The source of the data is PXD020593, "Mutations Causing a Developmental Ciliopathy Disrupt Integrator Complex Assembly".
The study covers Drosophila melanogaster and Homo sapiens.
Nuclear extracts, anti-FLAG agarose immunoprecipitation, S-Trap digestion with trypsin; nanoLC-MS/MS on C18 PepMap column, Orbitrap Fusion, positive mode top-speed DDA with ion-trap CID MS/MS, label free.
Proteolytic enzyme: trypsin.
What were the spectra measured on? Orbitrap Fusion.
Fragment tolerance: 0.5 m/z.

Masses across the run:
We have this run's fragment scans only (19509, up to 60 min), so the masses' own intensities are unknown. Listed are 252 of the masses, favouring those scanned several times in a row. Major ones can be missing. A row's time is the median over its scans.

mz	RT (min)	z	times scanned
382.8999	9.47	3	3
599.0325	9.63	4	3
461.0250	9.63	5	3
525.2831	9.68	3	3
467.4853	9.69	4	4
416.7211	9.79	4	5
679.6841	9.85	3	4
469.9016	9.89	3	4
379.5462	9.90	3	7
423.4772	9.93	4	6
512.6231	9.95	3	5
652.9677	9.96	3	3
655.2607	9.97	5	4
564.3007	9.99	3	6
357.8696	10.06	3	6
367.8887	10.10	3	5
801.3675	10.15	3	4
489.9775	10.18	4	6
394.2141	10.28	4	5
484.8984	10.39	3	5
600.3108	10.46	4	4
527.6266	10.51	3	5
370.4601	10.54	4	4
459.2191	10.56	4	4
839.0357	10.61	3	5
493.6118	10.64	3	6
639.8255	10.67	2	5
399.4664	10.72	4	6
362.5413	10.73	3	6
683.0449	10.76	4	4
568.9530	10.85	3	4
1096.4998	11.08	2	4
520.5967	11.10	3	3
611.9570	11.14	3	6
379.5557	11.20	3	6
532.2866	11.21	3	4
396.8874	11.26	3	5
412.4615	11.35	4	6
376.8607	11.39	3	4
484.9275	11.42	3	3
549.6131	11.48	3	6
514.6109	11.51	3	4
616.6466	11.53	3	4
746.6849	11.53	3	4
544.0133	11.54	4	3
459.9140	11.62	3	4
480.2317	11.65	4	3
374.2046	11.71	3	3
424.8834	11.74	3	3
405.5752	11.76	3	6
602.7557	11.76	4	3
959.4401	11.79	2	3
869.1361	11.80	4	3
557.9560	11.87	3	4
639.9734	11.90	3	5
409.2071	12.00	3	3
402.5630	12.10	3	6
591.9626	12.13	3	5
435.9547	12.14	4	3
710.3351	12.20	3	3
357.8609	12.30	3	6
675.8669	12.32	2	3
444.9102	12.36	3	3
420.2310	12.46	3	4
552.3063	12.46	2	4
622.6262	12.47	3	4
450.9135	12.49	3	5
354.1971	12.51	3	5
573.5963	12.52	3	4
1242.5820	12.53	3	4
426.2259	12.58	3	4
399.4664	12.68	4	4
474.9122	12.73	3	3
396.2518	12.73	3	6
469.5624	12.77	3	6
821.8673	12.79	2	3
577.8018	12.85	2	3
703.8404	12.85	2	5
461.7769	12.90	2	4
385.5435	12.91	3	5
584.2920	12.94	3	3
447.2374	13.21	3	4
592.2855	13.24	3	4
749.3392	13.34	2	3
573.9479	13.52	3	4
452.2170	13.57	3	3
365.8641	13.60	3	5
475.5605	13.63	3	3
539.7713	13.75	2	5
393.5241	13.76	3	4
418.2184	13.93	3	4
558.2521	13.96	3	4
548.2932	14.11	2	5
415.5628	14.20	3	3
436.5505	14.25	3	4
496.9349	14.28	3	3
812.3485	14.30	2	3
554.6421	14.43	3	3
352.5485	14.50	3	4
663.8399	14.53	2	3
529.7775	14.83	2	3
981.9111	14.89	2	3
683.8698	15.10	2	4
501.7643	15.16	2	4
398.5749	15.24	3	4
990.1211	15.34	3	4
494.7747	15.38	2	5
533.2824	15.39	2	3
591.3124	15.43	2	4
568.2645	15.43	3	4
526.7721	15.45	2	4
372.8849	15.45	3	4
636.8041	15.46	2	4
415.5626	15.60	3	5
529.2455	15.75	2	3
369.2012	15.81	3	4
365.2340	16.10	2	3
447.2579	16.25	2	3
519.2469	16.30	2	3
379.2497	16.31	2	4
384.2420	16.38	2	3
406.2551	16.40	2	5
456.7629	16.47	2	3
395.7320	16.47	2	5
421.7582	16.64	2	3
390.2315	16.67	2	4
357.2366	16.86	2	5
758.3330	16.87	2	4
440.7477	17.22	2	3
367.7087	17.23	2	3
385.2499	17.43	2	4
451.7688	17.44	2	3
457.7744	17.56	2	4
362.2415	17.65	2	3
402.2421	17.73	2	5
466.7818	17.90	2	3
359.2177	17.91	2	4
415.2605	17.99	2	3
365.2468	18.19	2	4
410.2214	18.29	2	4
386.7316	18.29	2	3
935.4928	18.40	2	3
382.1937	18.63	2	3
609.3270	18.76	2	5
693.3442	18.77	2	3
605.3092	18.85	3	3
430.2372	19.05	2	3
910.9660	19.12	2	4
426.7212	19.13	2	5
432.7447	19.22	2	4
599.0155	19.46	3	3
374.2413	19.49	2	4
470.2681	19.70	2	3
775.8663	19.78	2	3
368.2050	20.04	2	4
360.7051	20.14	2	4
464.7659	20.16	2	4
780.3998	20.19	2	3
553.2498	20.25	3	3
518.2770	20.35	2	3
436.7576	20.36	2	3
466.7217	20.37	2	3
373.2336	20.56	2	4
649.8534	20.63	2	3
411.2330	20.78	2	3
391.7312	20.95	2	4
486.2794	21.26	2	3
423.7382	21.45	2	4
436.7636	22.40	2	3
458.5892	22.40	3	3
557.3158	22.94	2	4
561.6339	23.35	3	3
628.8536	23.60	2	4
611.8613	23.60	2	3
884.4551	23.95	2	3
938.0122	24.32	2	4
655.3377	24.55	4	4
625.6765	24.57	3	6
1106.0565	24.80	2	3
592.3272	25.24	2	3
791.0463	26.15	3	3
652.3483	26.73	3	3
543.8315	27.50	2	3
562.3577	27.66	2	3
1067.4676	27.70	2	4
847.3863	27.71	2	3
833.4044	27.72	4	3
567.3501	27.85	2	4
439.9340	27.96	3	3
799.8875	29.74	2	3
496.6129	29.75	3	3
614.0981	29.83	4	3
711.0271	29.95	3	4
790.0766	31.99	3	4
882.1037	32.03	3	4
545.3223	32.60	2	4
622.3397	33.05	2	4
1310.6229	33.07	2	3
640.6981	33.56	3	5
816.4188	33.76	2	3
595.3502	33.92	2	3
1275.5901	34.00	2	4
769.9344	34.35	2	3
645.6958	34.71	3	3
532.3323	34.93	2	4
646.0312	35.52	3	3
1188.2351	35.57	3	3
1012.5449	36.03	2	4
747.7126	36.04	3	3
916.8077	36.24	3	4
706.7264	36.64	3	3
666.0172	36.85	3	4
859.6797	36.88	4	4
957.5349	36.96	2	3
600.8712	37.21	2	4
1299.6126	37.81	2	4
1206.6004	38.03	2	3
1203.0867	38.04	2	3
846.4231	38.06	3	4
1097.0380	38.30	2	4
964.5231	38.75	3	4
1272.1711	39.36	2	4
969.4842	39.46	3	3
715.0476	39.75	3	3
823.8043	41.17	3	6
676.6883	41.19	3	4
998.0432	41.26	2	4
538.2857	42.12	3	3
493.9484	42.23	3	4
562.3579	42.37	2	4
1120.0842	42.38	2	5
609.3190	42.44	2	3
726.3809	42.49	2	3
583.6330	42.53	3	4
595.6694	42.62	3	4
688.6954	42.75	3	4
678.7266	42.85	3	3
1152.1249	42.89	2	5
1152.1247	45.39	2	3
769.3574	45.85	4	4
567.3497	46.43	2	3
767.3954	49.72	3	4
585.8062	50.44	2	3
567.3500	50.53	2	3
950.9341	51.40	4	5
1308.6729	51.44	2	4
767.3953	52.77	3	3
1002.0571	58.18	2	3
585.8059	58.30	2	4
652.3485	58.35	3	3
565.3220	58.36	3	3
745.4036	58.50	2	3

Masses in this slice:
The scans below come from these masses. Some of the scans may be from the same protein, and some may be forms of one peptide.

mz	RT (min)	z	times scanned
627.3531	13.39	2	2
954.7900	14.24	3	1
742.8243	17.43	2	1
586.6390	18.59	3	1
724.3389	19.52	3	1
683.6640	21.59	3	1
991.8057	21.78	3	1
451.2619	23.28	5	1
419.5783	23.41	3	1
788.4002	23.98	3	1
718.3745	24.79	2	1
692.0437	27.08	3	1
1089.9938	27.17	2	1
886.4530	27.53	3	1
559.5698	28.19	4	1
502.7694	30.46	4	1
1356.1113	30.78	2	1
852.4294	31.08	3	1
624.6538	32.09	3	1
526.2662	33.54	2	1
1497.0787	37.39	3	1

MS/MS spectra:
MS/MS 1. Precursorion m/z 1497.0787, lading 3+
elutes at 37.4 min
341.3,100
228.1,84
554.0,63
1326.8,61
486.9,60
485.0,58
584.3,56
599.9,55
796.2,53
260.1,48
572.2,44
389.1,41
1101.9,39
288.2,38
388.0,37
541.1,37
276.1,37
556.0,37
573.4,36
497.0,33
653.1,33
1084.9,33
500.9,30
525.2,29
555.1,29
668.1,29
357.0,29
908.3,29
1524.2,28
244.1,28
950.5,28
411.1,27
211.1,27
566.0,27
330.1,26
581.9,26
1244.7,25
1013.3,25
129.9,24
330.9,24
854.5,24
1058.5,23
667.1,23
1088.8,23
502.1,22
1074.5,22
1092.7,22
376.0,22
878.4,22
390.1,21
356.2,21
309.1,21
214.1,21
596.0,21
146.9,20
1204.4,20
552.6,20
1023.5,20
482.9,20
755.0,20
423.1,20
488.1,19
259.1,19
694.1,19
Candidate: VQMQLPNWLAHPTIIEGGSLQPEEEVPASEAIDQLDYLEK via the M+1 peak
Chance of being right: 0.50
Other contenders: VQMQLPN[+0.9840]WLAHPTIIEGGSLQPEEEVPASEAIDQLDYLEK - 0.30; VQMQLPNWLAHPTIIEGGSLQ[+0.9840]PEEEVPASEAIDQLDYLEK - 0.05
Protein: Probable ATP-dependent RNA helicase Dbp73D (Dbp73D, P26802, Drosophila melanogaster)
Annotated peaks for the first candidate:
341.3,100 unknown
228.1,84 b(2)
554.0,63 unknown
1326.8,61 unknown
486.9,60 b(4)
485.0,58 unknown
584.3,56 unknown
599.9,55 unknown
796.2,53 y(14)^2
260.1,48 unknown
572.2,44 unknown
389.1,41 y(3)
1101.9,39 unknown
288.2,38 unknown
388.0,37 unknown
541.1,37 unknown
276.1,37 y(2)
556.0,37 unknown
573.4,36 unknown
497.0,33 unknown
653.1,33 unknown
1084.9,33 unknown
500.9,30 unknown
525.2,29 unknown
555.1,29 unknown
668.1,29 unknown
357.0,29 unknown
908.3,29 y(7)
1524.2,28 b(28)-H2O^2
244.1,28 b(4)^2
950.5,28 unknown
411.1,27 unknown
211.1,27 b(2)-NH3
566.0,27 unknown
330.1,26 unknown
581.9,26 unknown
1244.7,25 unknown
1013.3,25 unknown
129.9,24 y(1)-NH3
330.9,24 unknown
854.5,24 unknown
1058.5,23 unknown
667.1,23 y(5)
1088.8,23 unknown
502.1,22 unknown
1074.5,22 unknown
1092.7,22 unknown
376.0,22 unknown
878.4,22 unknown
390.1,21 unknown
356.2,21 unknown
309.1,21 unknown
214.1,21 unknown
596.0,21 unknown
146.9,20 y(1)
1204.4,20 unknown
552.6,20 unknown
1023.5,20 y(8)
482.9,20 unknown
755.0,20 unknown
423.1,20 unknown
488.1,19 b(4) iso1
259.1,19 y(2)-NH3
694.1,19 unknown

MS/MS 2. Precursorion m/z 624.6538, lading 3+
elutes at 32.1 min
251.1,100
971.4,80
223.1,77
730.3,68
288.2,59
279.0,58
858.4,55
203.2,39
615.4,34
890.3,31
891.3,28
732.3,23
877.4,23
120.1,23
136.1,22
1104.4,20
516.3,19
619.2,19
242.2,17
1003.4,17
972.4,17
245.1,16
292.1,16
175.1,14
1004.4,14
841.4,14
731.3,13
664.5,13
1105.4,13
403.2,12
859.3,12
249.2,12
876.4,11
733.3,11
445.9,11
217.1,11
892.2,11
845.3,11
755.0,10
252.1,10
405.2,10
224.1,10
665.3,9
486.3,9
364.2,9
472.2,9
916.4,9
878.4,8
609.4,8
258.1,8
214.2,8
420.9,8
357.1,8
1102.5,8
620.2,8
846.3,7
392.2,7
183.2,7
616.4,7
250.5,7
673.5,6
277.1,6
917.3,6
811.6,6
Candidate: SYLYQITSAILFC[+57.0215]HR
Chance of being right: 0.99
Other contenders: -
Protein: Cyclin-dependent kinase 1 (Cdk1, P23572, Drosophila melanogaster)
Annotated peaks:
251.1,100 b(2)
971.4,80 unknown
223.1,77 a(2)
730.3,68 unknown
288.2,59 unknown
279.0,58 unknown
858.4,55 unknown
203.2,39 unknown
615.4,34 unknown
890.3,31 unknown
891.3,28 unknown
732.3,23 y(5)
877.4,23 unknown
120.1,23 immonium F
136.1,22 immonium Y
1104.4,20 y(9)
516.3,19 unknown
619.2,19 y(4)
242.2,17 unknown
1003.4,17 y(8)
972.4,17 unknown
245.1,16 unknown
292.1,16 unknown
175.1,14 y(1)
1004.4,14 unknown
841.4,14 unknown
731.3,13 unknown
664.5,13 y(11)-H2O^2
1105.4,13 y(9) iso1
403.2,12 unknown
859.3,12 unknown
249.2,12 unknown
876.4,11 unknown
733.3,11 y(5) iso1
445.9,11 unknown
217.1,11 unknown
892.2,11 unknown
845.3,11 y(6)
755.0,10 y(12)^2
252.1,10 unknown
405.2,10 unknown
224.1,10 unknown
665.3,9 unknown
486.3,9 unknown
364.2,9 b(3)
472.2,9 y(3)
916.4,9 y(7)
878.4,8 unknown
609.4,8 y(10)^2
258.1,8 unknown
214.2,8 unknown
420.9,8 unknown
357.1,8 unknown
1102.5,8 unknown
620.2,8 y(4) iso1
846.3,7 y(6) iso1
392.2,7 unknown
183.2,7 unknown
616.4,7 unknown
250.5,7 unknown
673.5,6 y(11)^2
277.1,6 unknown
917.3,6 y(7) iso1
811.6,6 y(13)^2

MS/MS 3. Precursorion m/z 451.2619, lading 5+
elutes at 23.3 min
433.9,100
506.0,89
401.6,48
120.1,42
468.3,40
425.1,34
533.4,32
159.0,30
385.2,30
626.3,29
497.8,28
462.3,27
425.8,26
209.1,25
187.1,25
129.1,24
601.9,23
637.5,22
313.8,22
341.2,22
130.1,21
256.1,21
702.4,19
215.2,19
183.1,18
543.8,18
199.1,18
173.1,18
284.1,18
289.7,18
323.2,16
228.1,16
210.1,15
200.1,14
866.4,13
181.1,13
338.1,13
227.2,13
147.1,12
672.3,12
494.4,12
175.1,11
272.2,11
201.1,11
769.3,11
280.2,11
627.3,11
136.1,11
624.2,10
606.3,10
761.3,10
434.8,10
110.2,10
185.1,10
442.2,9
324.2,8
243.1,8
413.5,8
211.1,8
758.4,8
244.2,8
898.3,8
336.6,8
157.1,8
Candidate: QVIPWILEAHAKPPPFRPR
Chance of being right: 0.99
Other contenders: -
Protein: Probable ATP-dependent RNA helicase Dbp73D (Dbp73D, P26802, Drosophila melanogaster)
Annotated peaks:
433.9,100 y(7)^2
506.0,89 y(13)^3
401.6,48 y(10)^3
120.1,42 immonium F
468.3,40 y(12)^3
425.1,34 unknown
533.4,32 y(9)^2
159.0,30 immonium W
385.2,30 unknown
626.3,29 unknown
497.8,28 unknown
462.3,27 unknown
425.8,26 unknown
209.1,25 unknown
187.1,25 unknown
129.1,24 unknown
601.9,23 y(10)^2
637.5,22 y(11)^2
313.8,22 unknown
341.2,22 b(3)
130.1,21 unknown
256.1,21 unknown
702.4,19 unknown
215.2,19 unknown
183.1,18 unknown
543.8,18 unknown
199.1,18 unknown
173.1,18 unknown
284.1,18 unknown
289.7,18 unknown
323.2,16 b(3)-H2O
228.1,16 b(2)
210.1,15 unknown
200.1,14 unknown
866.4,13 y(7)
181.1,13 unknown
338.1,13 unknown
227.2,13 unknown
147.1,12 unknown
672.3,12 y(5)
494.4,12 unknown
175.1,11 y(1)
272.2,11 y(2)
201.1,11 unknown
769.3,11 y(6)
280.2,11 unknown
627.3,11 unknown
136.1,11 unknown
624.2,10 b(5)
606.3,10 unknown
761.3,10 unknown
434.8,10 unknown
110.2,10 immonium H
185.1,10 unknown
442.2,9 unknown
324.2,8 unknown
243.1,8 unknown
413.5,8 unknown
211.1,8 unknown
758.4,8 y(13)^2
244.2,8 unknown
898.3,8 unknown
336.6,8 y(5)^2
157.1,8 y(1)-H2O

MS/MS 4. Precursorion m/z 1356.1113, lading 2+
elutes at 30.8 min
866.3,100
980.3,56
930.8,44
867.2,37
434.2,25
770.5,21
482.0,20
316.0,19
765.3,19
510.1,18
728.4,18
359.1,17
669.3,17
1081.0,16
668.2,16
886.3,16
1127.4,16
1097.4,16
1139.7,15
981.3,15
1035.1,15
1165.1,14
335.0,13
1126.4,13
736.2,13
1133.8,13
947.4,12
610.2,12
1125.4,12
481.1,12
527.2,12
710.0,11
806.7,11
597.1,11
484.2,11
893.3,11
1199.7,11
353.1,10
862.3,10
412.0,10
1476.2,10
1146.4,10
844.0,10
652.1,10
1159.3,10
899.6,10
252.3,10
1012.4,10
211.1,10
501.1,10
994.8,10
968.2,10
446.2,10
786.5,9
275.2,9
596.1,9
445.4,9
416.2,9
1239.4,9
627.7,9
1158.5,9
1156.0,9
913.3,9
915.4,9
Candidate: VNDTDVC[+57.0215]GSPLVNNVFNPTGEFC[+57.0215]R
Chance of being right: 0.90
Other contenders: -
Protein: CXXC-type zinc finger protein 1 (Cfp1, Q9W352, Drosophila melanogaster)
Annotated peaks:
866.3,100 y(7)
980.3,56 y(8)
930.8,44 unknown
867.2,37 y(7) iso1
434.2,25 unknown
770.5,21 unknown
482.0,20 y(3)
316.0,19 unknown
765.3,19 unknown
510.1,18 unknown
728.4,18 unknown
359.1,17 unknown
669.3,17 unknown
1081.0,16 unknown
668.2,16 y(5)
886.3,16 unknown
1127.4,16 y(9)
1097.4,16 unknown
1139.7,15 unknown
981.3,15 y(8) iso1
1035.1,15 unknown
1165.1,14 unknown
335.0,13 y(2)
1126.4,13 unknown
736.2,13 unknown
1133.8,13 unknown
947.4,12 unknown
610.2,12 unknown
1125.4,12 unknown
481.1,12 unknown
527.2,12 b(5)-H2O
710.0,11 unknown
806.7,11 unknown
597.1,11 unknown
484.2,11 unknown
893.3,11 unknown
1199.7,11 unknown
353.1,10 unknown
862.3,10 unknown
412.0,10 b(4)-H2O
1476.2,10 unknown
1146.4,10 unknown
844.0,10 unknown
652.1,10 unknown
1159.3,10 unknown
899.6,10 unknown
252.3,10 unknown
1012.4,10 unknown
211.1,10 unknown
501.1,10 unknown
994.8,10 unknown
968.2,10 unknown
446.2,10 unknown
786.5,9 unknown
275.2,9 unknown
596.1,9 unknown
445.4,9 unknown
416.2,9 unknown
1239.4,9 b(12)-H2O
627.7,9 unknown
1158.5,9 b(11)
1156.0,9 unknown
913.3,9 unknown
915.4,9 unknown

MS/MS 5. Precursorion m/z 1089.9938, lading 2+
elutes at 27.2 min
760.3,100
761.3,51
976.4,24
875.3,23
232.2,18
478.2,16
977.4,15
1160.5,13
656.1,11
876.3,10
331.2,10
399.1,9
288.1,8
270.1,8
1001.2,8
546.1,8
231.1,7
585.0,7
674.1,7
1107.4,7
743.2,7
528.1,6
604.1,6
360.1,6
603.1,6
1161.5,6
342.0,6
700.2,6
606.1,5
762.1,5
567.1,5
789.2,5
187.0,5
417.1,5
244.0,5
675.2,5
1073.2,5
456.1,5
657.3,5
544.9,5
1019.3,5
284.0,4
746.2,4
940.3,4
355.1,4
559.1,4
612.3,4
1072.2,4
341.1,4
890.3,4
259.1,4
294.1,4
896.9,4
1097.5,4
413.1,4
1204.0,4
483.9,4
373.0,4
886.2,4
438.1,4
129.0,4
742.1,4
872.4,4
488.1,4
Candidate: DATEEGADTEALTDPGQFVGR
Chance of being right: 0.99
Other contenders: -
Protein: Probable ATP-dependent RNA helicase Dbp73D (Dbp73D, P26802, Drosophila melanogaster)
Annotated peaks:
760.3,100 y(7)
761.3,51 y(7) iso1
976.4,24 y(9)
875.3,23 y(8)
232.2,18 y(2)
478.2,16 y(4)
977.4,15 y(9) iso1
1160.5,13 y(11)
656.1,11 b(7)-H2O
876.3,10 y(8) iso1
331.2,10 y(3)
399.1,9 b(4)-H2O
288.1,8 b(3)
270.1,8 b(3)-H2O
1001.2,8 unknown
546.1,8 b(5)
231.1,7 unknown
585.0,7 unknown
674.1,7 b(7)
1107.4,7 unknown
743.2,7 unknown
528.1,6 b(5)-H2O
604.1,6 unknown
360.1,6 unknown
603.1,6 b(6)
1161.5,6 y(11) iso1
342.0,6 unknown
700.2,6 unknown
606.1,5 y(5)
762.1,5 unknown
567.1,5 unknown
789.2,5 b(8)
187.0,5 b(2)
417.1,5 b(4)
244.0,5 unknown
675.2,5 unknown
1073.2,5 unknown
456.1,5 unknown
657.3,5 b(7)-H2O iso1
544.9,5 unknown
1019.3,5 b(10)
284.0,4 unknown
746.2,4 unknown
940.3,4 unknown
355.1,4 unknown
559.1,4 unknown
612.3,4 unknown
1072.2,4 b(11)-H2O
341.1,4 unknown
890.3,4 b(9)
259.1,4 unknown
294.1,4 unknown
896.9,4 unknown
1097.5,4 unknown
413.1,4 unknown
1204.0,4 unknown
483.9,4 unknown
373.0,4 unknown
886.2,4 unknown
438.1,4 unknown
129.0,4 unknown
742.1,4 unknown
872.4,4 b(9)-H2O
488.1,4 unknown

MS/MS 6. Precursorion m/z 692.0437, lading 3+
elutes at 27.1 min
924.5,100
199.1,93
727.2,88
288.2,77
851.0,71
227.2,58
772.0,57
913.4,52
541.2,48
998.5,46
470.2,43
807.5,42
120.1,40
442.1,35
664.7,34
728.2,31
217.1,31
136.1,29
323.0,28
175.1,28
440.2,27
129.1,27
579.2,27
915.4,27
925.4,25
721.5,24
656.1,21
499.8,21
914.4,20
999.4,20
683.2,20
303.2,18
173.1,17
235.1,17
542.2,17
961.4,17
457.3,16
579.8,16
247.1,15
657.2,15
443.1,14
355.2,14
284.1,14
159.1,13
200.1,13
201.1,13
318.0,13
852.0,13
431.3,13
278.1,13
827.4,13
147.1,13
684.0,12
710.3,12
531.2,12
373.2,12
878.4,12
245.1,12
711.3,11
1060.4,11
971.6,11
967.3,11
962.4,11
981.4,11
Candidate: LLFSATLSQDPEKLQDLR
Chance of being right: 0.99
Other contenders: -
Protein: Probable ATP-dependent RNA helicase Dbp73D (Dbp73D, P26802, Drosophila melanogaster)
Annotated peaks:
924.5,100 y(16)^2
199.1,93 a(2)
727.2,88 unknown
288.2,77 y(2)
851.0,71 y(15)^2
227.2,58 b(2)
772.0,57 y(13)^2
913.4,52 unknown
541.2,48 unknown
998.5,46 y(8)
470.2,43 unknown
807.5,42 y(14)^2
120.1,40 immonium F
442.1,35 unknown
664.7,34 y(11)^2
728.2,31 unknown
217.1,31 unknown
136.1,29 unknown
323.0,28 unknown
175.1,28 y(1)
440.2,27 unknown
129.1,27 unknown
579.2,27 unknown
915.4,27 unknown
925.4,25 unknown
721.5,24 y(12)^2
656.1,21 unknown
499.8,21 y(8)^2
914.4,20 unknown
999.4,20 y(8) iso1
683.2,20 unknown
303.2,18 unknown
173.1,17 unknown
235.1,17 unknown
542.2,17 unknown
961.4,17 unknown
457.3,16 unknown
579.8,16 unknown
247.1,15 unknown
657.2,15 unknown
443.1,14 unknown
355.2,14 unknown
284.1,14 unknown
159.1,13 unknown
200.1,13 unknown
201.1,13 unknown
318.0,13 unknown
852.0,13 unknown
431.3,13 unknown
278.1,13 unknown
827.4,13 unknown
147.1,13 unknown
684.0,12 unknown
710.3,12 unknown
531.2,12 y(4)
373.2,12 unknown
878.4,12 unknown
245.1,12 unknown
711.3,11 unknown
1060.4,11 unknown
971.6,11 unknown
967.3,11 unknown
962.4,11 unknown
981.4,11 unknown

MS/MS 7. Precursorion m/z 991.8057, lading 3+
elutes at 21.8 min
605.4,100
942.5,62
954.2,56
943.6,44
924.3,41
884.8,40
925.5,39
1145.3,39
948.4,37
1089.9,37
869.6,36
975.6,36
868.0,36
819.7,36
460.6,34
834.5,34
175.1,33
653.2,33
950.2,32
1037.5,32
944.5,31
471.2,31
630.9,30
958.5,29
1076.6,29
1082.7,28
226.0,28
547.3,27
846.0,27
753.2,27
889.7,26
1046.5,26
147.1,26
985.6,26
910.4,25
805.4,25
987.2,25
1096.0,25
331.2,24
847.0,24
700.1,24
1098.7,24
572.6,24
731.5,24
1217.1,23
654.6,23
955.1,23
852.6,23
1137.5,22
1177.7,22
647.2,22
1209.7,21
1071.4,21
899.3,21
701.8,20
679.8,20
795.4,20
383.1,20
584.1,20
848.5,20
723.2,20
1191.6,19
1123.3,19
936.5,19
Candidate: LPTAVANQTAGNAMGAAGAAGEEDEEPKFR
Chance of being right: 0.85
Other contenders: -
Protein: LD31045p (phol, Q9VSZ3, Drosophila melanogaster)
Annotated peaks:
605.4,100 unknown
942.5,62 unknown
954.2,56 b(22)-H2O^2 or y(29)^3
943.6,44 unknown
924.3,41 unknown
884.8,40 unknown
925.5,39 unknown
1145.3,39 unknown
948.4,37 unknown
1089.9,37 y(22)^2
869.6,36 unknown
975.6,36 y(19)^2
868.0,36 unknown
819.7,36 unknown
460.6,34 unknown
834.5,34 b(19)^2
175.1,33 y(1)
653.2,33 unknown
950.2,32 unknown
1037.5,32 unknown
944.5,31 unknown
471.2,31 unknown
630.9,30 unknown
958.5,29 unknown
1076.6,29 unknown
1082.7,28 unknown
226.0,28 unknown
547.3,27 y(4)
846.0,27 unknown
753.2,27 unknown
889.7,26 b(21)-H2O^2
1046.5,26 unknown
147.1,26 unknown
985.6,26 unknown
910.4,25 unknown
805.4,25 y(6)
987.2,25 unknown
1096.0,25 unknown
331.2,24 unknown
847.0,24 unknown
700.1,24 unknown
1098.7,24 unknown
572.6,24 unknown
731.5,24 unknown
1217.1,23 unknown
654.6,23 unknown
955.1,23 unknown
852.6,23 unknown
1137.5,22 unknown
1177.7,22 unknown
647.2,22 unknown
1209.7,21 b(13)
1071.4,21 unknown
899.3,21 unknown
701.8,20 unknown
679.8,20 unknown
795.4,20 b(8)
383.1,20 b(4)
584.1,20 unknown
848.5,20 unknown
723.2,20 unknown
1191.6,19 b(13)-H2O
1123.3,19 unknown
936.5,19 unknown

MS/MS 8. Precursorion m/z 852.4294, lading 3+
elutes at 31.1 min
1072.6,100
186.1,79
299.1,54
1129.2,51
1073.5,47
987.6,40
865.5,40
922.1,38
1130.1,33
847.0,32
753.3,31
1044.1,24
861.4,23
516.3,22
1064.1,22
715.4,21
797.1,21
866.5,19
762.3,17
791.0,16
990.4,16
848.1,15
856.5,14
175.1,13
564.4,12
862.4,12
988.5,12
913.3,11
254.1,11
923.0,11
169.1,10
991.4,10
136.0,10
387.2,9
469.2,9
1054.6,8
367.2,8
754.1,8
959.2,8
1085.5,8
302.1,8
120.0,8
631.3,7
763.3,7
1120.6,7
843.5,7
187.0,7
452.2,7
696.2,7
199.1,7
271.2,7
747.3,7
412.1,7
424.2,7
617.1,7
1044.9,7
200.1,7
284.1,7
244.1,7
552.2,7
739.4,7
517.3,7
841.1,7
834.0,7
Candidate: ANLLGLMLHSTYNHEVMDELVR
Chance of being right: 0.99
Other contenders: -
Protein: CXXC-type zinc finger protein 1 (Cfp1, Q9W352, Drosophila melanogaster)
Annotated peaks:
1072.6,100 y(18)^2
186.1,79 b(2)
299.1,54 b(3)
1129.2,51 y(19)^2
1073.5,47 unknown
987.6,40 y(16)^2
865.5,40 y(14)^2
922.1,38 y(15)^2
1130.1,33 unknown
847.0,32 unknown
753.3,31 y(12)^2
1044.1,24 y(17)^2
861.4,23 y(7)
516.3,22 y(4)
1064.1,22 unknown
715.4,21 unknown
797.1,21 y(13)^2
866.5,19 unknown
762.3,17 y(6)
791.0,16 y(20)^3
990.4,16 y(8)
848.1,15 unknown
856.5,14 y(14)-H2O^2
175.1,13 y(1)
564.4,12 y(9)^2 or b(6)-H2O
862.4,12 y(7) iso1
988.5,12 unknown
913.3,11 unknown
254.1,11 unknown
923.0,11 unknown
169.1,10 b(2)-NH3
991.4,10 y(8) iso1
136.0,10 immonium Y
387.2,9 y(3)
469.2,9 b(5)
1054.6,8 unknown
367.2,8 unknown
754.1,8 unknown
959.2,8 unknown
1085.5,8 unknown
302.1,8 unknown
120.0,8 unknown
631.3,7 y(5)
763.3,7 y(6) iso1
1120.6,7 unknown
843.5,7 y(7)-H2O
187.0,7 unknown
452.2,7 b(5)-NH3
696.2,7 unknown
199.1,7 unknown
271.2,7 a(3)
747.3,7 unknown
412.1,7 b(4)
424.2,7 unknown
617.1,7 unknown
1044.9,7 unknown
200.1,7 unknown
284.1,7 unknown
244.1,7 unknown
552.2,7 unknown
739.4,7 unknown
517.3,7 y(4) iso1
841.1,7 unknown
834.0,7 unknown

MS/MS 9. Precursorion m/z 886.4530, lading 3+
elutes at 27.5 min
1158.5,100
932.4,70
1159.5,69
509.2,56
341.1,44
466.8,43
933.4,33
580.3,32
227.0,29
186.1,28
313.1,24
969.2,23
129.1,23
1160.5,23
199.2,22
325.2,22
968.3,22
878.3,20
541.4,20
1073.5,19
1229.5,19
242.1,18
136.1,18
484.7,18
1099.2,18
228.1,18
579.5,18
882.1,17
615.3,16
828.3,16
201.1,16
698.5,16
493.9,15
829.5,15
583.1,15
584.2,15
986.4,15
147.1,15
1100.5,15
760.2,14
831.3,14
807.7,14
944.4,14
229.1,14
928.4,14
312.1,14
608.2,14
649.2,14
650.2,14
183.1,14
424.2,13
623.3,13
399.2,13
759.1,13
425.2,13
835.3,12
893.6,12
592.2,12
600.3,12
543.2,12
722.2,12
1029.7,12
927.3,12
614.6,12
Candidate: ANIDDANNASIESIAPEPVQVPAPPK
Chance of being right: 0.99
Other contenders: -
Protein: Biorientation defective 1, isoform E (BOD1, A0A0B4KHZ9, Drosophila melanogaster)
Annotated peaks:
1158.5,100 y(11)
932.4,70 y(9)
1159.5,69 y(11) iso1
509.2,56 y(5)
341.1,44 y(3)
466.8,43 y(9)^2
933.4,33 y(9) iso1
580.3,32 unknown
227.0,29 y(2)-NH3
186.1,28 b(2)
313.1,24 unknown
969.2,23 unknown
129.1,23 unknown
1160.5,23 unknown
199.2,22 unknown
325.2,22 unknown
968.3,22 b(10)-H2O
878.3,20 unknown
541.4,20 unknown
1073.5,19 unknown
1229.5,19 y(12)
242.1,18 unknown
136.1,18 unknown
484.7,18 unknown
1099.2,18 unknown
228.1,18 unknown
579.5,18 unknown
882.1,17 unknown
615.3,16 y(12)^2
828.3,16 unknown
201.1,16 unknown
698.5,16 unknown
493.9,15 unknown
829.5,15 unknown
583.1,15 b(6)-NH3
584.2,15 unknown
986.4,15 b(10)
147.1,15 y(1)
1100.5,15 unknown
760.2,14 unknown
831.3,14 unknown
807.7,14 unknown
944.4,14 unknown
229.1,14 unknown
928.4,14 unknown
312.1,14 unknown
608.2,14 y(6)
649.2,14 b(13)-H2O^2
650.2,14 unknown
183.1,14 unknown
424.2,13 unknown
623.3,13 unknown
399.2,13 unknown
759.1,13 unknown
425.2,13 unknown
835.3,12 y(8)
893.6,12 unknown
592.2,12 unknown
600.3,12 b(6)
543.2,12 unknown
722.2,12 unknown
1029.7,12 y(20)^2
927.3,12 unknown
614.6,12 unknown

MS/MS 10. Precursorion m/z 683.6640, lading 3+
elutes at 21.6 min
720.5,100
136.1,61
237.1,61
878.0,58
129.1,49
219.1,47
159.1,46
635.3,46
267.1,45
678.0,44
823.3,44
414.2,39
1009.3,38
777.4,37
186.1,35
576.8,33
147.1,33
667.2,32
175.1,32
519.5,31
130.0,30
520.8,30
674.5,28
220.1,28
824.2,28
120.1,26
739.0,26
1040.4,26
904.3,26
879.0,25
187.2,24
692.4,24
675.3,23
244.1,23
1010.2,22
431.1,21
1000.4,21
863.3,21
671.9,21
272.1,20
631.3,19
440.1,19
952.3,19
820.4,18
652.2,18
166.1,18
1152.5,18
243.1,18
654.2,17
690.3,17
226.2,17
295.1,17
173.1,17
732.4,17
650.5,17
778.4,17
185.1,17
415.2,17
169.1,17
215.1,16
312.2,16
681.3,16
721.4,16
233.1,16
Candidate: YMDSLPVDKHMESELVR
Chance of being right: 0.99
Other contenders: -
Protein: Cyclin-dependent kinase 1 (Cdk1, P23572, Drosophila melanogaster)
Annotated peaks:
720.5,100 y(12)^2
136.1,61 immonium Y
237.1,61 unknown
878.0,58 y(15)^2
129.1,49 unknown
219.1,47 unknown
159.1,46 unknown
635.3,46 unknown
267.1,45 a(2)
678.0,44 precursor-H2O^3
823.3,44 unknown
414.2,39 unknown
1009.3,38 unknown
777.4,37 y(13)^2
186.1,35 unknown
576.8,33 unknown
147.1,33 unknown
667.2,32 unknown
175.1,32 y(1)
519.5,31 unknown
130.0,30 unknown
520.8,30 unknown
674.5,28 unknown
220.1,28 unknown
824.2,28 unknown
120.1,26 unknown
739.0,26 unknown
1040.4,26 unknown
904.3,26 unknown
879.0,25 unknown
187.2,24 unknown
692.4,24 unknown
675.3,23 unknown
244.1,23 unknown
1010.2,22 unknown
431.1,21 unknown
1000.4,21 y(8)
863.3,21 y(7)
671.9,21 y(11)^2
272.1,20 unknown
631.3,19 unknown
440.1,19 b(11)^3
952.3,19 unknown
820.4,18 y(14)^2
652.2,18 unknown
166.1,18 unknown
1152.5,18 unknown
243.1,18 unknown
654.2,17 unknown
690.3,17 unknown
226.2,17 unknown
295.1,17 b(2)
173.1,17 unknown
732.4,17 y(6)
650.5,17 b(11)-H2O^2
778.4,17 unknown
185.1,17 unknown
415.2,17 unknown
169.1,17 unknown
215.1,16 unknown
312.2,16 unknown
681.3,16 unknown
721.4,16 unknown
233.1,16 unknown

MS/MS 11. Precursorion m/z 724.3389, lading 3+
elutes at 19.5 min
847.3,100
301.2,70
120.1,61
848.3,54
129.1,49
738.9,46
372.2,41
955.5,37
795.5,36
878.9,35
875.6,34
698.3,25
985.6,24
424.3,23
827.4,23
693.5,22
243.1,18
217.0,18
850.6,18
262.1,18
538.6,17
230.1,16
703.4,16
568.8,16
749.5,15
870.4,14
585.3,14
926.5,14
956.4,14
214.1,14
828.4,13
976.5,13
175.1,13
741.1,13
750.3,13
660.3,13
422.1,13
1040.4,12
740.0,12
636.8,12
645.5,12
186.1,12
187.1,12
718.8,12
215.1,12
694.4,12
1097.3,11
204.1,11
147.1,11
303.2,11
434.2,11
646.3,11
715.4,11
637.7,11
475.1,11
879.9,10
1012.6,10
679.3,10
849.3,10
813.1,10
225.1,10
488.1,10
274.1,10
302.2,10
Candidate: FNC[+57.0215]C[+57.0215]LADVDTKPAYQNVR
Chance of being right: 0.99
Other contenders: -
Protein: Biorientation defective 1, isoform E (BOD1, A0A0B4KHZ9, Drosophila melanogaster)
Annotated peaks:
847.3,100 y(7)
301.2,70 unknown
120.1,61 immonium F
848.3,54 y(7) iso1
129.1,49 unknown
738.9,46 y(13)^2
372.2,41 unknown
955.5,37 y(16)^2
795.5,36 y(14)^2
878.9,35 unknown
875.6,34 y(15)^2
698.3,25 unknown
985.6,24 unknown
424.3,23 y(7)^2
827.4,23 unknown
693.5,22 unknown
243.1,18 unknown
217.0,18 unknown
850.6,18 unknown
262.1,18 b(2)
538.6,17 unknown
230.1,16 unknown
703.4,16 y(12)^2
568.8,16 unknown
749.5,15 unknown
870.4,14 unknown
585.3,14 unknown
926.5,14 unknown
956.4,14 unknown
214.1,14 unknown
828.4,13 unknown
976.5,13 unknown
175.1,13 y(1)
741.1,13 unknown
750.3,13 unknown
660.3,13 unknown
422.1,13 b(3)
1040.4,12 unknown
740.0,12 unknown
636.8,12 unknown
645.5,12 unknown
186.1,12 unknown
187.1,12 unknown
718.8,12 unknown
215.1,12 unknown
694.4,12 unknown
1097.3,11 unknown
204.1,11 unknown
147.1,11 unknown
303.2,11 unknown
434.2,11 unknown
646.3,11 unknown
715.4,11 unknown
637.7,11 unknown
475.1,11 unknown
879.9,10 unknown
1012.6,10 y(17)^2
679.3,10 y(5)
849.3,10 unknown
813.1,10 unknown
225.1,10 unknown
488.1,10 unknown
274.1,10 y(2)
302.2,10 unknown

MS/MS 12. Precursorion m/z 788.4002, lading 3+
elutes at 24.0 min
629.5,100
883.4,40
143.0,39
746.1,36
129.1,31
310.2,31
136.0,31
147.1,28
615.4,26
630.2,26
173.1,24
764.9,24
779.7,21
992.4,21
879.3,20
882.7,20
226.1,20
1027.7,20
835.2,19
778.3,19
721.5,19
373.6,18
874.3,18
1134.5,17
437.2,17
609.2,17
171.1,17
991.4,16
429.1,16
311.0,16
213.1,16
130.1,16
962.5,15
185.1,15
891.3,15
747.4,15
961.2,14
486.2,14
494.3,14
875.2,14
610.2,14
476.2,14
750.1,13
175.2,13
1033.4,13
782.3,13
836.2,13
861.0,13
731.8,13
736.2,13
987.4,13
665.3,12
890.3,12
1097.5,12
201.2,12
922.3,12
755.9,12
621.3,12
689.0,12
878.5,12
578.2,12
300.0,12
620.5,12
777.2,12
Candidate: GLGEEIHVSPDIEIQHAVEYK
Chance of being right: 0.99
Other contenders: -
Protein: Probable ATP-dependent RNA helicase Dbp73D (Dbp73D, P26802, Drosophila melanogaster)
Annotated peaks:
629.5,100 unknown
883.4,40 y(15)^2
143.0,39 a(2)
746.1,36 y(6)
129.1,31 y(1)-H2O
310.2,31 y(2)
136.0,31 immonium Y
147.1,28 y(1)
615.4,26 y(10)^2 or b(12)-H2O^2
630.2,26 unknown
173.1,24 unknown
764.9,24 y(13)^2
779.7,21 unknown
992.4,21 unknown
879.3,20 unknown
882.7,20 unknown
226.1,20 unknown
1027.7,20 b(19)^2
835.2,19 b(8)
778.3,19 unknown
721.5,19 y(12)^2
373.6,18 y(6)^2
874.3,18 y(7)
1134.5,17 b(11)
437.2,17 unknown
609.2,17 y(5)
171.1,17 b(2)
991.4,16 unknown
429.1,16 unknown
311.0,16 unknown
213.1,16 unknown
130.1,16 unknown
962.5,15 unknown
185.1,15 unknown
891.3,15 unknown
747.4,15 unknown
961.2,14 unknown
486.2,14 b(5)
494.3,14 y(8)^2
875.2,14 unknown
610.2,14 unknown
476.2,14 unknown
750.1,13 unknown
175.2,13 unknown
1033.4,13 unknown
782.3,13 precursor-H2O^3
836.2,13 b(8) iso1
861.0,13 unknown
731.8,13 y(19)^3
736.2,13 b(7)
987.4,13 y(8)
665.3,12 unknown
890.3,12 unknown
1097.5,12 y(19)^2
201.2,12 unknown
922.3,12 b(9)
755.9,12 unknown
621.3,12 unknown
689.0,12 b(13)^2
878.5,12 unknown
578.2,12 unknown
300.0,12 unknown
620.5,12 unknown
777.2,12 unknown

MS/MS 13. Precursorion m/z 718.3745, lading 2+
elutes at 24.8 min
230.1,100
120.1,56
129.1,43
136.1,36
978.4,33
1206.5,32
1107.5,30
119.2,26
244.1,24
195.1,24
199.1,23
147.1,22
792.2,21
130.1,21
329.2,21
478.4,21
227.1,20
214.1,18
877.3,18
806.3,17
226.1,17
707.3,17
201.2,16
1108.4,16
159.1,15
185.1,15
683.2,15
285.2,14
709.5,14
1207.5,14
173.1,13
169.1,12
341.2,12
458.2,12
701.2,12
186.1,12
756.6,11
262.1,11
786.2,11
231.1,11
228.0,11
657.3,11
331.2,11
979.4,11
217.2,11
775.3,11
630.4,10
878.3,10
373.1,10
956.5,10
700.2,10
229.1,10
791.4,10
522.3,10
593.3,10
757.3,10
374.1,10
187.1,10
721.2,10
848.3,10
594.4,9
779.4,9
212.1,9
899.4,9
Candidate: TQVETAVNDFLAK
Chance of being right: 0.99
Other contenders: -
Protein: Biorientation defective 1, isoform E (BOD1, A0A0B4KHZ9, Drosophila melanogaster)
Annotated peaks:
230.1,100 b(2)
120.1,56 immonium F
129.1,43 y(1)-H2O
136.1,36 unknown
978.4,33 y(9)
1206.5,32 y(11)
1107.5,30 y(10)
119.2,26 unknown
244.1,24 unknown
195.1,24 unknown
199.1,23 unknown
147.1,22 y(1)
792.2,21 unknown
130.1,21 unknown
329.2,21 b(3)
478.4,21 unknown
227.1,20 unknown
214.1,18 unknown
877.3,18 y(8)
806.3,17 y(7)
226.1,17 unknown
707.3,17 y(6)
201.2,16 unknown
1108.4,16 y(10) iso1
159.1,15 unknown
185.1,15 unknown
683.2,15 unknown
285.2,14 unknown
709.5,14 precursor-H2O^2
1207.5,14 y(11) iso1
173.1,13 unknown
169.1,12 unknown
341.2,12 unknown
458.2,12 b(4)
701.2,12 unknown
186.1,12 unknown
756.6,11 unknown
262.1,11 unknown
786.2,11 unknown
231.1,11 unknown
228.0,11 unknown
657.3,11 unknown
331.2,11 y(3)
979.4,11 y(9) iso1
217.2,11 unknown
775.3,11 unknown
630.4,10 unknown
878.3,10 y(8) iso1
373.1,10 unknown
956.5,10 unknown
700.2,10 unknown
229.1,10 unknown
791.4,10 unknown
522.3,10 unknown
593.3,10 y(5)
757.3,10 unknown
374.1,10 unknown
187.1,10 unknown
721.2,10 unknown
848.3,10 unknown
594.4,9 unknown
779.4,9 unknown
212.1,9 b(2)-H2O
899.4,9 unknown

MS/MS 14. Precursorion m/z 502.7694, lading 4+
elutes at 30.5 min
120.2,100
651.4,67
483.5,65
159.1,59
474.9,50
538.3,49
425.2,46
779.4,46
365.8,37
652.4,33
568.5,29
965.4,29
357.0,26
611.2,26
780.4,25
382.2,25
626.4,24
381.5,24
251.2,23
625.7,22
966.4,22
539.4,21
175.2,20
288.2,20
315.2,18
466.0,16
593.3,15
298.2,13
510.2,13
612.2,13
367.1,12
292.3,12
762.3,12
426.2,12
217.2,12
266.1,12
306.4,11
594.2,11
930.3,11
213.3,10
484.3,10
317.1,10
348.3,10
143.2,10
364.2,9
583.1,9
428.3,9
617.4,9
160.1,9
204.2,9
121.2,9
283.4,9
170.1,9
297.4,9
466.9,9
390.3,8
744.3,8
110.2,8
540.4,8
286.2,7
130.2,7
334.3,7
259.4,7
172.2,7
Candidate: unassigned

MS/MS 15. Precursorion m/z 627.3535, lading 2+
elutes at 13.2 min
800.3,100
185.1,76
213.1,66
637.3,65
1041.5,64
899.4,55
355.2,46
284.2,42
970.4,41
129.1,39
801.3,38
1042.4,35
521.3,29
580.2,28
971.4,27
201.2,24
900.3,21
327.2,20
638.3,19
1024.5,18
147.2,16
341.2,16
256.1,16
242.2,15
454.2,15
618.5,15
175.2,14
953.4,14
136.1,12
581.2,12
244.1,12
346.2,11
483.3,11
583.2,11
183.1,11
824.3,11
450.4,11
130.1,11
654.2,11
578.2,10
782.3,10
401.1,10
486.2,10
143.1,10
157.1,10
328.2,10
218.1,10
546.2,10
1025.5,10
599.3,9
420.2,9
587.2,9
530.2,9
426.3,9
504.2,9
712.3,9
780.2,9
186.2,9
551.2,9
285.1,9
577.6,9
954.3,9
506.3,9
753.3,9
Candidate: VLAAVYGPHQAK
Chance of being right: 0.99
Other contenders: -
Protein: FI07225p (Ski6, Q9VK19, Drosophila melanogaster)
Annotated peaks:
800.3,100 y(7)
185.1,76 a(2)
213.1,66 b(2)
637.3,65 y(6)
1041.5,64 y(10)
899.4,55 y(8)
355.2,46 b(4)
284.2,42 b(3)
970.4,41 y(9)
129.1,39 unknown
801.3,38 y(7) iso1
1042.4,35 y(10) iso1
521.3,29 y(10)^2
580.2,28 y(5)
971.4,27 y(9) iso1
201.2,24 unknown
900.3,21 y(8) iso1
327.2,20 a(4)
638.3,19 y(6) iso1
1024.5,18 y(10)-NH3
147.2,16 y(1)
341.2,16 unknown
256.1,16 a(3)
242.2,15 unknown
454.2,15 b(5)
618.5,15 precursor-H2O^2
175.2,14 unknown
953.4,14 y(9)-NH3
136.1,12 immonium Y
581.2,12 y(5) iso1
244.1,12 unknown
346.2,11 y(3)
483.3,11 unknown
583.2,11 unknown
183.1,11 unknown
824.3,11 unknown
450.4,11 y(8)^2
130.1,11 unknown
654.2,11 unknown
578.2,10 unknown
782.3,10 unknown
401.1,10 unknown
486.2,10 unknown
143.1,10 unknown
157.1,10 unknown
328.2,10 unknown
218.1,10 y(2)
546.2,10 unknown
1025.5,10 y(10)-NH3 iso1
599.3,9 b(6)-H2O
420.2,9 unknown
587.2,9 unknown
530.2,9 unknown
426.3,9 a(5)
504.2,9 unknown
712.3,9 unknown
780.2,9 unknown
186.2,9 unknown
551.2,9 unknown
285.1,9 unknown
577.6,9 unknown
954.3,9 y(9)-NH3 iso1
506.3,9 unknown
753.3,9 b(8)-H2O

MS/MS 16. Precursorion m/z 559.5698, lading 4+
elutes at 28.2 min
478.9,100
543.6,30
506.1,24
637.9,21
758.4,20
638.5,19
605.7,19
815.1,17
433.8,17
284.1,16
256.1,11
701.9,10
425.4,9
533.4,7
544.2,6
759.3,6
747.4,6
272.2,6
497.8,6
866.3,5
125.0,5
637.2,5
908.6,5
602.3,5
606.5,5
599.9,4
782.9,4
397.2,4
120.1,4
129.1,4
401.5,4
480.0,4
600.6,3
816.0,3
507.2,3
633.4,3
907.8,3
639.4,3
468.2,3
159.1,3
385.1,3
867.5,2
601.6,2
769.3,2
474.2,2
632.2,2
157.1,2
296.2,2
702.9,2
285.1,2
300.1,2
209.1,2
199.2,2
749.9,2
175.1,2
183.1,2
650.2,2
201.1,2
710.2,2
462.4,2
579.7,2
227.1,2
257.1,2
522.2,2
Compared with scan 3, this peptide measures about 17.02 Da lighter. Shared peaks include that scan's y(2), y(6), y(7)^2, y(9)^2, y(13)^2 and y(13)^3.
Candidate: [-17.0265]-QVIPWILEAHAKPPPFRPR
Chance of being right: 0.99
Other contenders: -
Protein: Probable ATP-dependent RNA helicase Dbp73D (Dbp73D, P26802, Drosophila melanogaster)
Annotated peaks:
478.9,100 unknown
543.6,30 unknown
506.1,24 y(13)^3
637.9,21 unknown
758.4,20 y(13)^2
638.5,19 unknown
605.7,19 y(15)^3
815.1,17 y(14)^2
433.8,17 y(7)^2
284.1,16 unknown
256.1,11 unknown
701.9,10 y(12)^2
425.4,9 y(11)^3
533.4,7 y(9)^2
544.2,6 unknown
759.3,6 unknown
747.4,6 unknown
272.2,6 y(2)
497.8,6 unknown
866.3,5 unknown
125.0,5 unknown
637.2,5 unknown
908.6,5 unknown
602.3,5 unknown
606.5,5 unknown
599.9,4 unknown
782.9,4 unknown
397.2,4 unknown
120.1,4 immonium F
129.1,4 unknown
401.5,4 unknown
480.0,4 unknown
600.6,3 unknown
816.0,3 unknown
507.2,3 unknown
633.4,3 unknown
907.8,3 unknown
639.4,3 unknown
468.2,3 unknown
159.1,3 immonium W
385.1,3 unknown
867.5,2 unknown
601.6,2 unknown
769.3,2 y(6)
474.2,2 unknown
632.2,2 unknown
157.1,2 unknown
296.2,2 a(3)
702.9,2 unknown
285.1,2 unknown
300.1,2 unknown
209.1,2 unknown
199.2,2 unknown
749.9,2 unknown
175.1,2 unknown
183.1,2 unknown
650.2,2 unknown
201.1,2 unknown
710.2,2 unknown
462.4,2 unknown
579.7,2 unknown
227.1,2 unknown
257.1,2 unknown
522.2,2 unknown

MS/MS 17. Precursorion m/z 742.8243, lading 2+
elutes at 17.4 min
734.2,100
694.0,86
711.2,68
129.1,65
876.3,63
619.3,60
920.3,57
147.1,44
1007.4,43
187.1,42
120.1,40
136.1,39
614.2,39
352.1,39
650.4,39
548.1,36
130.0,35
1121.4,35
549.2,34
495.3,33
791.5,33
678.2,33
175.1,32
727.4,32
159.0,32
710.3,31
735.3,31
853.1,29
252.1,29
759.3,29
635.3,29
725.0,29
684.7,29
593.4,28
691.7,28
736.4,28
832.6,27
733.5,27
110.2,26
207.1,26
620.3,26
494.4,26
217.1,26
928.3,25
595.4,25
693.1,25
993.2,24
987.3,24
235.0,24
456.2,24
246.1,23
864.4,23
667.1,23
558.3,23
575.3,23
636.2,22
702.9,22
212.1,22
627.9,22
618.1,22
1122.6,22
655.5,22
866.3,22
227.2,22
Candidate: FSENSWDASAGTGR
Chance of being right: 0.99
Other contenders: -
Protein: Biorientation defective 1, isoform E (BOD1, A0A0B4KHZ9, Drosophila melanogaster)
Annotated peaks:
734.2,100 y(8)
694.0,86 unknown
711.2,68 unknown
129.1,65 unknown
876.3,63 unknown
619.3,60 y(7)
920.3,57 y(9)
147.1,44 unknown
1007.4,43 y(10)
187.1,42 unknown
120.1,40 unknown
136.1,39 unknown
614.2,39 unknown
352.1,39 unknown
650.4,39 unknown
548.1,36 y(6) or b(5)-NH3
130.0,35 unknown
1121.4,35 y(11)
549.2,34 unknown
495.3,33 unknown
791.5,33 unknown
678.2,33 unknown
175.1,32 y(1)
727.4,32 unknown
159.0,32 immonium W
710.3,31 unknown
735.3,31 y(8) iso1
853.1,29 unknown
252.1,29 unknown
759.3,29 unknown
635.3,29 unknown
725.0,29 unknown
684.7,29 unknown
593.4,28 unknown
691.7,28 unknown
736.4,28 unknown
832.6,27 unknown
733.5,27 unknown
110.2,26 unknown
207.1,26 a(2)
620.3,26 y(7) iso1
494.4,26 unknown
217.1,26 b(2)-H2O
928.3,25 unknown
595.4,25 unknown
693.1,25 unknown
993.2,24 unknown
987.3,24 unknown
235.0,24 b(2)
456.2,24 unknown
246.1,23 unknown
864.4,23 unknown
667.1,23 unknown
558.3,23 unknown
575.3,23 unknown
636.2,22 unknown
702.9,22 unknown
212.1,22 unknown
627.9,22 unknown
618.1,22 unknown
1122.6,22 unknown
655.5,22 unknown
866.3,22 b(7)
227.2,22 unknown

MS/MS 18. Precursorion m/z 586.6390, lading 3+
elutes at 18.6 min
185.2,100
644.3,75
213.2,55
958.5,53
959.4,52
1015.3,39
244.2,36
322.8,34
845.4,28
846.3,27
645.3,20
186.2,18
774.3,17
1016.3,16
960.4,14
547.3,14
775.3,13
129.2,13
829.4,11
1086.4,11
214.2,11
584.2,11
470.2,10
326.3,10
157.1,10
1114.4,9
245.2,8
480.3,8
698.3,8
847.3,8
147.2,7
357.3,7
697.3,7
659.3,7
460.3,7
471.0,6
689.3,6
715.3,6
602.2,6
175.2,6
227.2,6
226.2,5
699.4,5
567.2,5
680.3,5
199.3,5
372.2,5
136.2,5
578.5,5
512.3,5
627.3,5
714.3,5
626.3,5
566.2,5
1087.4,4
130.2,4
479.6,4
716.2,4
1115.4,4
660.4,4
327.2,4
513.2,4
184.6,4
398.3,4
Candidate: IRLESDDEGVPSTAIR
Chance of being right: 0.99
Other contenders: -
Protein: Cyclin-dependent kinase 1 (Cdk1, P23572, Drosophila melanogaster)
Annotated peaks:
185.2,100 unknown
644.3,75 y(6)
213.2,55 unknown
958.5,53 b(8)
959.4,52 unknown
1015.3,39 b(9)
244.2,36 unknown
322.8,34 y(6)^2
845.4,28 unknown
846.3,27 unknown
645.3,20 y(6) iso1
186.2,18 unknown
774.3,17 unknown
1016.3,16 b(9) iso1
960.4,14 unknown
547.3,14 y(5)
775.3,13 unknown
129.2,13 unknown
829.4,11 b(7)
1086.4,11 unknown
214.2,11 unknown
584.2,11 unknown
470.2,10 unknown
326.3,10 unknown
157.1,10 y(1)-H2O
1114.4,9 b(10)
245.2,8 unknown
480.3,8 unknown
698.3,8 unknown
847.3,8 unknown
147.2,7 unknown
357.3,7 unknown
697.3,7 b(6)-NH3
659.3,7 unknown
460.3,7 y(4)
471.0,6 unknown
689.3,6 unknown
715.3,6 unknown
602.2,6 unknown
175.2,6 y(1)
227.2,6 unknown
226.2,5 unknown
699.4,5 unknown
567.2,5 unknown
680.3,5 unknown
199.3,5 unknown
372.2,5 y(7)^2
136.2,5 unknown
578.5,5 unknown
512.3,5 b(4)
627.3,5 y(6)-NH3
714.3,5 b(6)
626.3,5 y(6)-H2O
566.2,5 unknown
1087.4,4 unknown
130.2,4 unknown
479.6,4 b(8)^2
716.2,4 unknown
1115.4,4 b(10) iso1
660.4,4 unknown
327.2,4 unknown
513.2,4 unknown
184.6,4 unknown
398.3,4 unknown

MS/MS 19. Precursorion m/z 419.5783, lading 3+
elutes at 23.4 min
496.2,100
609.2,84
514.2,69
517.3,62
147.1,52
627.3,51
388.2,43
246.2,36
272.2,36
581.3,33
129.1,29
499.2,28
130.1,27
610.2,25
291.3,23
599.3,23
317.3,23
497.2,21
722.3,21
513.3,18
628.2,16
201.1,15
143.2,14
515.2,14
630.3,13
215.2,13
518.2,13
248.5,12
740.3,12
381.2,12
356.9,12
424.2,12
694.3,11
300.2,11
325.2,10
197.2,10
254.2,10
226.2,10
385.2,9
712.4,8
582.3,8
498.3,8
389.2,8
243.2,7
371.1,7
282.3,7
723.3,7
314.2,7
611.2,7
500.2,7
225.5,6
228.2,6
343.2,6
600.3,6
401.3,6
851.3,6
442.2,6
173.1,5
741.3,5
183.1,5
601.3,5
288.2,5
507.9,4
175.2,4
Candidate: EIRDILEAAVK
Chance of being right: 0.99
Other contenders: -
Protein: FI07225p (Ski6, Q9VK19, Drosophila melanogaster)
Annotated peaks:
496.2,100 b(4)-H2O
609.2,84 unknown
514.2,69 b(4)
517.3,62 y(5)
147.1,52 y(1)
627.3,51 b(5)
388.2,43 y(4)
246.2,36 y(2)
272.2,36 unknown
581.3,33 unknown
129.1,29 y(1)-H2O
499.2,28 unknown
130.1,27 unknown
610.2,25 unknown
291.3,23 unknown
599.3,23 unknown
317.3,23 y(3)
497.2,21 unknown
722.3,21 unknown
513.3,18 unknown
628.2,16 b(5) iso1
201.1,15 unknown
143.2,14 unknown
515.2,14 b(4) iso1
630.3,13 y(6)
215.2,13 a(2)
518.2,13 y(5) iso1
248.5,12 unknown
740.3,12 b(6)
381.2,12 b(3)-H2O
356.9,12 unknown
424.2,12 unknown
694.3,11 unknown
300.2,11 unknown
325.2,10 unknown
197.2,10 unknown
254.2,10 unknown
226.2,10 unknown
385.2,9 unknown
712.4,8 unknown
582.3,8 unknown
498.3,8 unknown
389.2,8 y(4) iso1
243.2,7 b(2)
371.1,7 unknown
282.3,7 unknown
723.3,7 unknown
314.2,7 b(5)^2
611.2,7 unknown
500.2,7 unknown
225.5,6 unknown
228.2,6 y(2)-H2O
343.2,6 unknown
600.3,6 unknown
401.3,6 unknown
851.3,6 unknown
442.2,6 unknown
173.1,5 unknown
741.3,5 b(6) iso1
183.1,5 unknown
601.3,5 unknown
288.2,5 unknown
507.9,4 y(9)^2
175.2,4 unknown

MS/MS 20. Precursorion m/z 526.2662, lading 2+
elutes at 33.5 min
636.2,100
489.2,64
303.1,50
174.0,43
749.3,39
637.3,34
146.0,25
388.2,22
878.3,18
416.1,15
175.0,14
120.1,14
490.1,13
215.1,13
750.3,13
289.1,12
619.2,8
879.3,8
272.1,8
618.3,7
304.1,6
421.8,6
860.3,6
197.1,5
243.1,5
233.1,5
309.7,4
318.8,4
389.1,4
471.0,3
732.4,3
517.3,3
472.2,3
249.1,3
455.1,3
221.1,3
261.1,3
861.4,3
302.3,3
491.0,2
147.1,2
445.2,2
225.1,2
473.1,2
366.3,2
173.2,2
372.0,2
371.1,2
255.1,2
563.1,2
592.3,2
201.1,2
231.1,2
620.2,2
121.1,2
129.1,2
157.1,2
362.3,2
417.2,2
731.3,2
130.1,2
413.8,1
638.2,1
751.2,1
Candidate: [+42.0106]-MELFTVNR
Chance of being right: 0.99
Other contenders: -
Protein: Probable ATP-dependent RNA helicase Dbp73D (Dbp73D, P26802, Drosophila melanogaster)
Annotated peaks:
636.2,100 y(5)
489.2,64 y(4)
303.1,50 b(2)
174.0,43 b(1)
749.3,39 y(6)
637.3,34 y(5) iso1
146.0,25 a(1)
388.2,22 y(3)
878.3,18 y(7)
416.1,15 b(3)
175.0,14 y(1)
120.1,14 immonium F
490.1,13 y(4) iso1
215.1,13 unknown
750.3,13 y(6) iso1
289.1,12 y(2)
619.2,8 y(5)-NH3
879.3,8 y(7) iso1
272.1,8 y(2)-NH3
618.3,7 y(5)-H2O
304.1,6 unknown
421.8,6 unknown
860.3,6 unknown
197.1,5 unknown
243.1,5 unknown
233.1,5 unknown
309.7,4 unknown
318.8,4 unknown
389.1,4 y(3) iso1
471.0,3 unknown
732.4,3 y(6)-NH3
517.3,3 precursor-H2O^2
472.2,3 unknown
249.1,3 unknown
455.1,3 unknown
221.1,3 unknown
261.1,3 unknown
861.4,3 unknown
302.3,3 unknown
491.0,2 unknown
147.1,2 unknown
445.2,2 unknown
225.1,2 unknown
473.1,2 unknown
366.3,2 unknown
173.2,2 unknown
372.0,2 unknown
371.1,2 y(3)-NH3
255.1,2 unknown
563.1,2 unknown
592.3,2 unknown
201.1,2 unknown
231.1,2 unknown
620.2,2 y(5)-NH3 iso1
121.1,2 unknown
129.1,2 unknown
157.1,2 unknown
362.3,2 unknown
417.2,2 b(3) iso1
731.3,2 unknown
130.1,2 unknown
413.8,1 unknown
638.2,1 unknown
751.2,1 unknown

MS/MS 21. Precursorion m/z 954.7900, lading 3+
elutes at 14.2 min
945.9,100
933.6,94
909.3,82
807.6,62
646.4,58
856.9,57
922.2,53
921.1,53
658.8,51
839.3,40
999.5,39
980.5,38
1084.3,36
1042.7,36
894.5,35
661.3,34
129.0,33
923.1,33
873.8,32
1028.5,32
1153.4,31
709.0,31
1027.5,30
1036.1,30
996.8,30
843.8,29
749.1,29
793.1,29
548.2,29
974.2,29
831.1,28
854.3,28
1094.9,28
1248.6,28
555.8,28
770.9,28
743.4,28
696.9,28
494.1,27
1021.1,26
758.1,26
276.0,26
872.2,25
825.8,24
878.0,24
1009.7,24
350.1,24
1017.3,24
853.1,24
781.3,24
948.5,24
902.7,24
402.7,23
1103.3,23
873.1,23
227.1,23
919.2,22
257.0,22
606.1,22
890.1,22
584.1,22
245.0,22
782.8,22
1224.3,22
Candidate: SSVKSPAQSSPQHSLESGM[+15.9949]GAGAGGGYRR
Chance of being right: 0.90
Other contenders: -
Protein: Uncharacterized protein, isoform K (CG18490, X2JGK1, Drosophila melanogaster)
Annotated peaks:
945.9,100 unknown
933.6,94 unknown
909.3,82 unknown
807.6,62 unknown
646.4,58 unknown
856.9,57 unknown
922.2,53 unknown
921.1,53 unknown
658.8,51 unknown
839.3,40 unknown
999.5,39 unknown
980.5,38 unknown
1084.3,36 unknown
1042.7,36 unknown
894.5,35 unknown
661.3,34 unknown
129.0,33 unknown
923.1,33 unknown
873.8,32 unknown
1028.5,32 unknown
1153.4,31 unknown
709.0,31 unknown
1027.5,30 unknown
1036.1,30 unknown
996.8,30 unknown
843.8,29 unknown
749.1,29 unknown
793.1,29 unknown
548.2,29 unknown
974.2,29 unknown
831.1,28 y(17)-H2O^2
854.3,28 b(9)-H2O
1094.9,28 unknown
1248.6,28 unknown
555.8,28 unknown
770.9,28 unknown
743.4,28 unknown
696.9,28 unknown
494.1,27 y(3)
1021.1,26 unknown
758.1,26 unknown
276.0,26 unknown
872.2,25 unknown
825.8,24 b(16)^2
878.0,24 unknown
1009.7,24 unknown
350.1,24 unknown
1017.3,24 unknown
853.1,24 unknown
781.3,24 unknown
948.5,24 unknown
902.7,24 unknown
402.7,23 unknown
1103.3,23 unknown
873.1,23 unknown
227.1,23 unknown
919.2,22 unknown
257.0,22 unknown
606.1,22 unknown
890.1,22 unknown
584.1,22 unknown
245.0,22 unknown
782.8,22 unknown
1224.3,22 unknown

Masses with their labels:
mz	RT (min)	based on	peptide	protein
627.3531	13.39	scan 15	VLAAVYGPHQAK	Ski6
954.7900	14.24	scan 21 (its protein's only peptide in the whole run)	SSVKSPAQSSPQHSLESGM[+15.9949]GAGAGGGYRR	Uncharacterized protein, isoform K (X2JGK1) (rests on one peptide)
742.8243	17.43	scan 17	FSENSWDASAGTGR	BOD1
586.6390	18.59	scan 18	IRLESDDEGVPSTAIR	Cdk1
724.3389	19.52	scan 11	FNC[+57.0215]C[+57.0215]LADVDTKPAYQNVR	BOD1
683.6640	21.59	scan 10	YMDSLPVDKHMESELVR	Cdk1
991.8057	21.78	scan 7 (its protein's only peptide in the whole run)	LPTAVANQTAGNAMGAAGAAGEEDEEPKFR	phol (rests on one peptide)
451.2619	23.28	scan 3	QVIPWILEAHAKPPPFRPR	Dbp73D
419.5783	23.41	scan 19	EIRDILEAAVK	Ski6
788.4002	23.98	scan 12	GLGEEIHVSPDIEIQHAVEYK	Dbp73D
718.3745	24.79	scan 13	TQVETAVNDFLAK	BOD1
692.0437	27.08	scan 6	LLFSATLSQDPEKLQDLR	Dbp73D
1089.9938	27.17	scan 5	DATEEGADTEALTDPGQFVGR	Dbp73D
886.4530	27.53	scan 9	ANIDDANNASIESIAPEPVQVPAPPK	BOD1
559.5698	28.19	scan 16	[-17.0265]-QVIPWILEAHAKPPPFRPR	Dbp73D
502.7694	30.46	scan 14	unknown	-
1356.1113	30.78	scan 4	VNDTDVC[+57.0215]GSPLVNNVFNPTGEFC[+57.0215]R	Cfp1
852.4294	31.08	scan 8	ANLLGLMLHSTYNHEVMDELVR	Cfp1
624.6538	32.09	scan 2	SYLYQITSAILFC[+57.0215]HR	Cdk1
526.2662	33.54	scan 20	[+42.0106]-MELFTVNR	Dbp73D
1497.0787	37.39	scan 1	VQMQLPNWLAHPTIIEGGSLQPEEEVPASEAIDQLDYLEK via the M+1 peak (modification uncertain)	Dbp73D

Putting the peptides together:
- Scans 1, 3, 5, 6, 12, 16 and 20: 6 peptides of Probable ATP-dependent RNA helicase Dbp73D (Dbp73D, P26802, Drosophila melanogaster). These scans cover residues 1-8, 107-146, 166-184, 357-374, 392-412 and 570-590 of its 687 residues.
- Scans 2, 10 and 18: 3 peptides of Cyclin-dependent kinase 1 (Cdk1, P23572, Drosophila melanogaster). These scans cover residues 35-50 and 90-121 of its 297 residues.
- Scans 4 and 8: 2 peptides of CXXC-type zinc finger protein 1 (Cfp1, Q9W352, Drosophila melanogaster). These scans cover residues 454-477 and 526-547 of its 663 residues.
- Scans 9, 11, 13 and 17: 4 peptides of Biorientation defective 1, isoform E (BOD1, A0A0B4KHZ9, Drosophila melanogaster). These scans cover residues 23-53, 267-280 and 329-354 of its 1151 residues.
- Scans 15 and 19: 2 peptides of FI07225p (Ski6, Q9VK19, Drosophila melanogaster). These scans cover residues 49-60 and 220-230 of its 246 residues.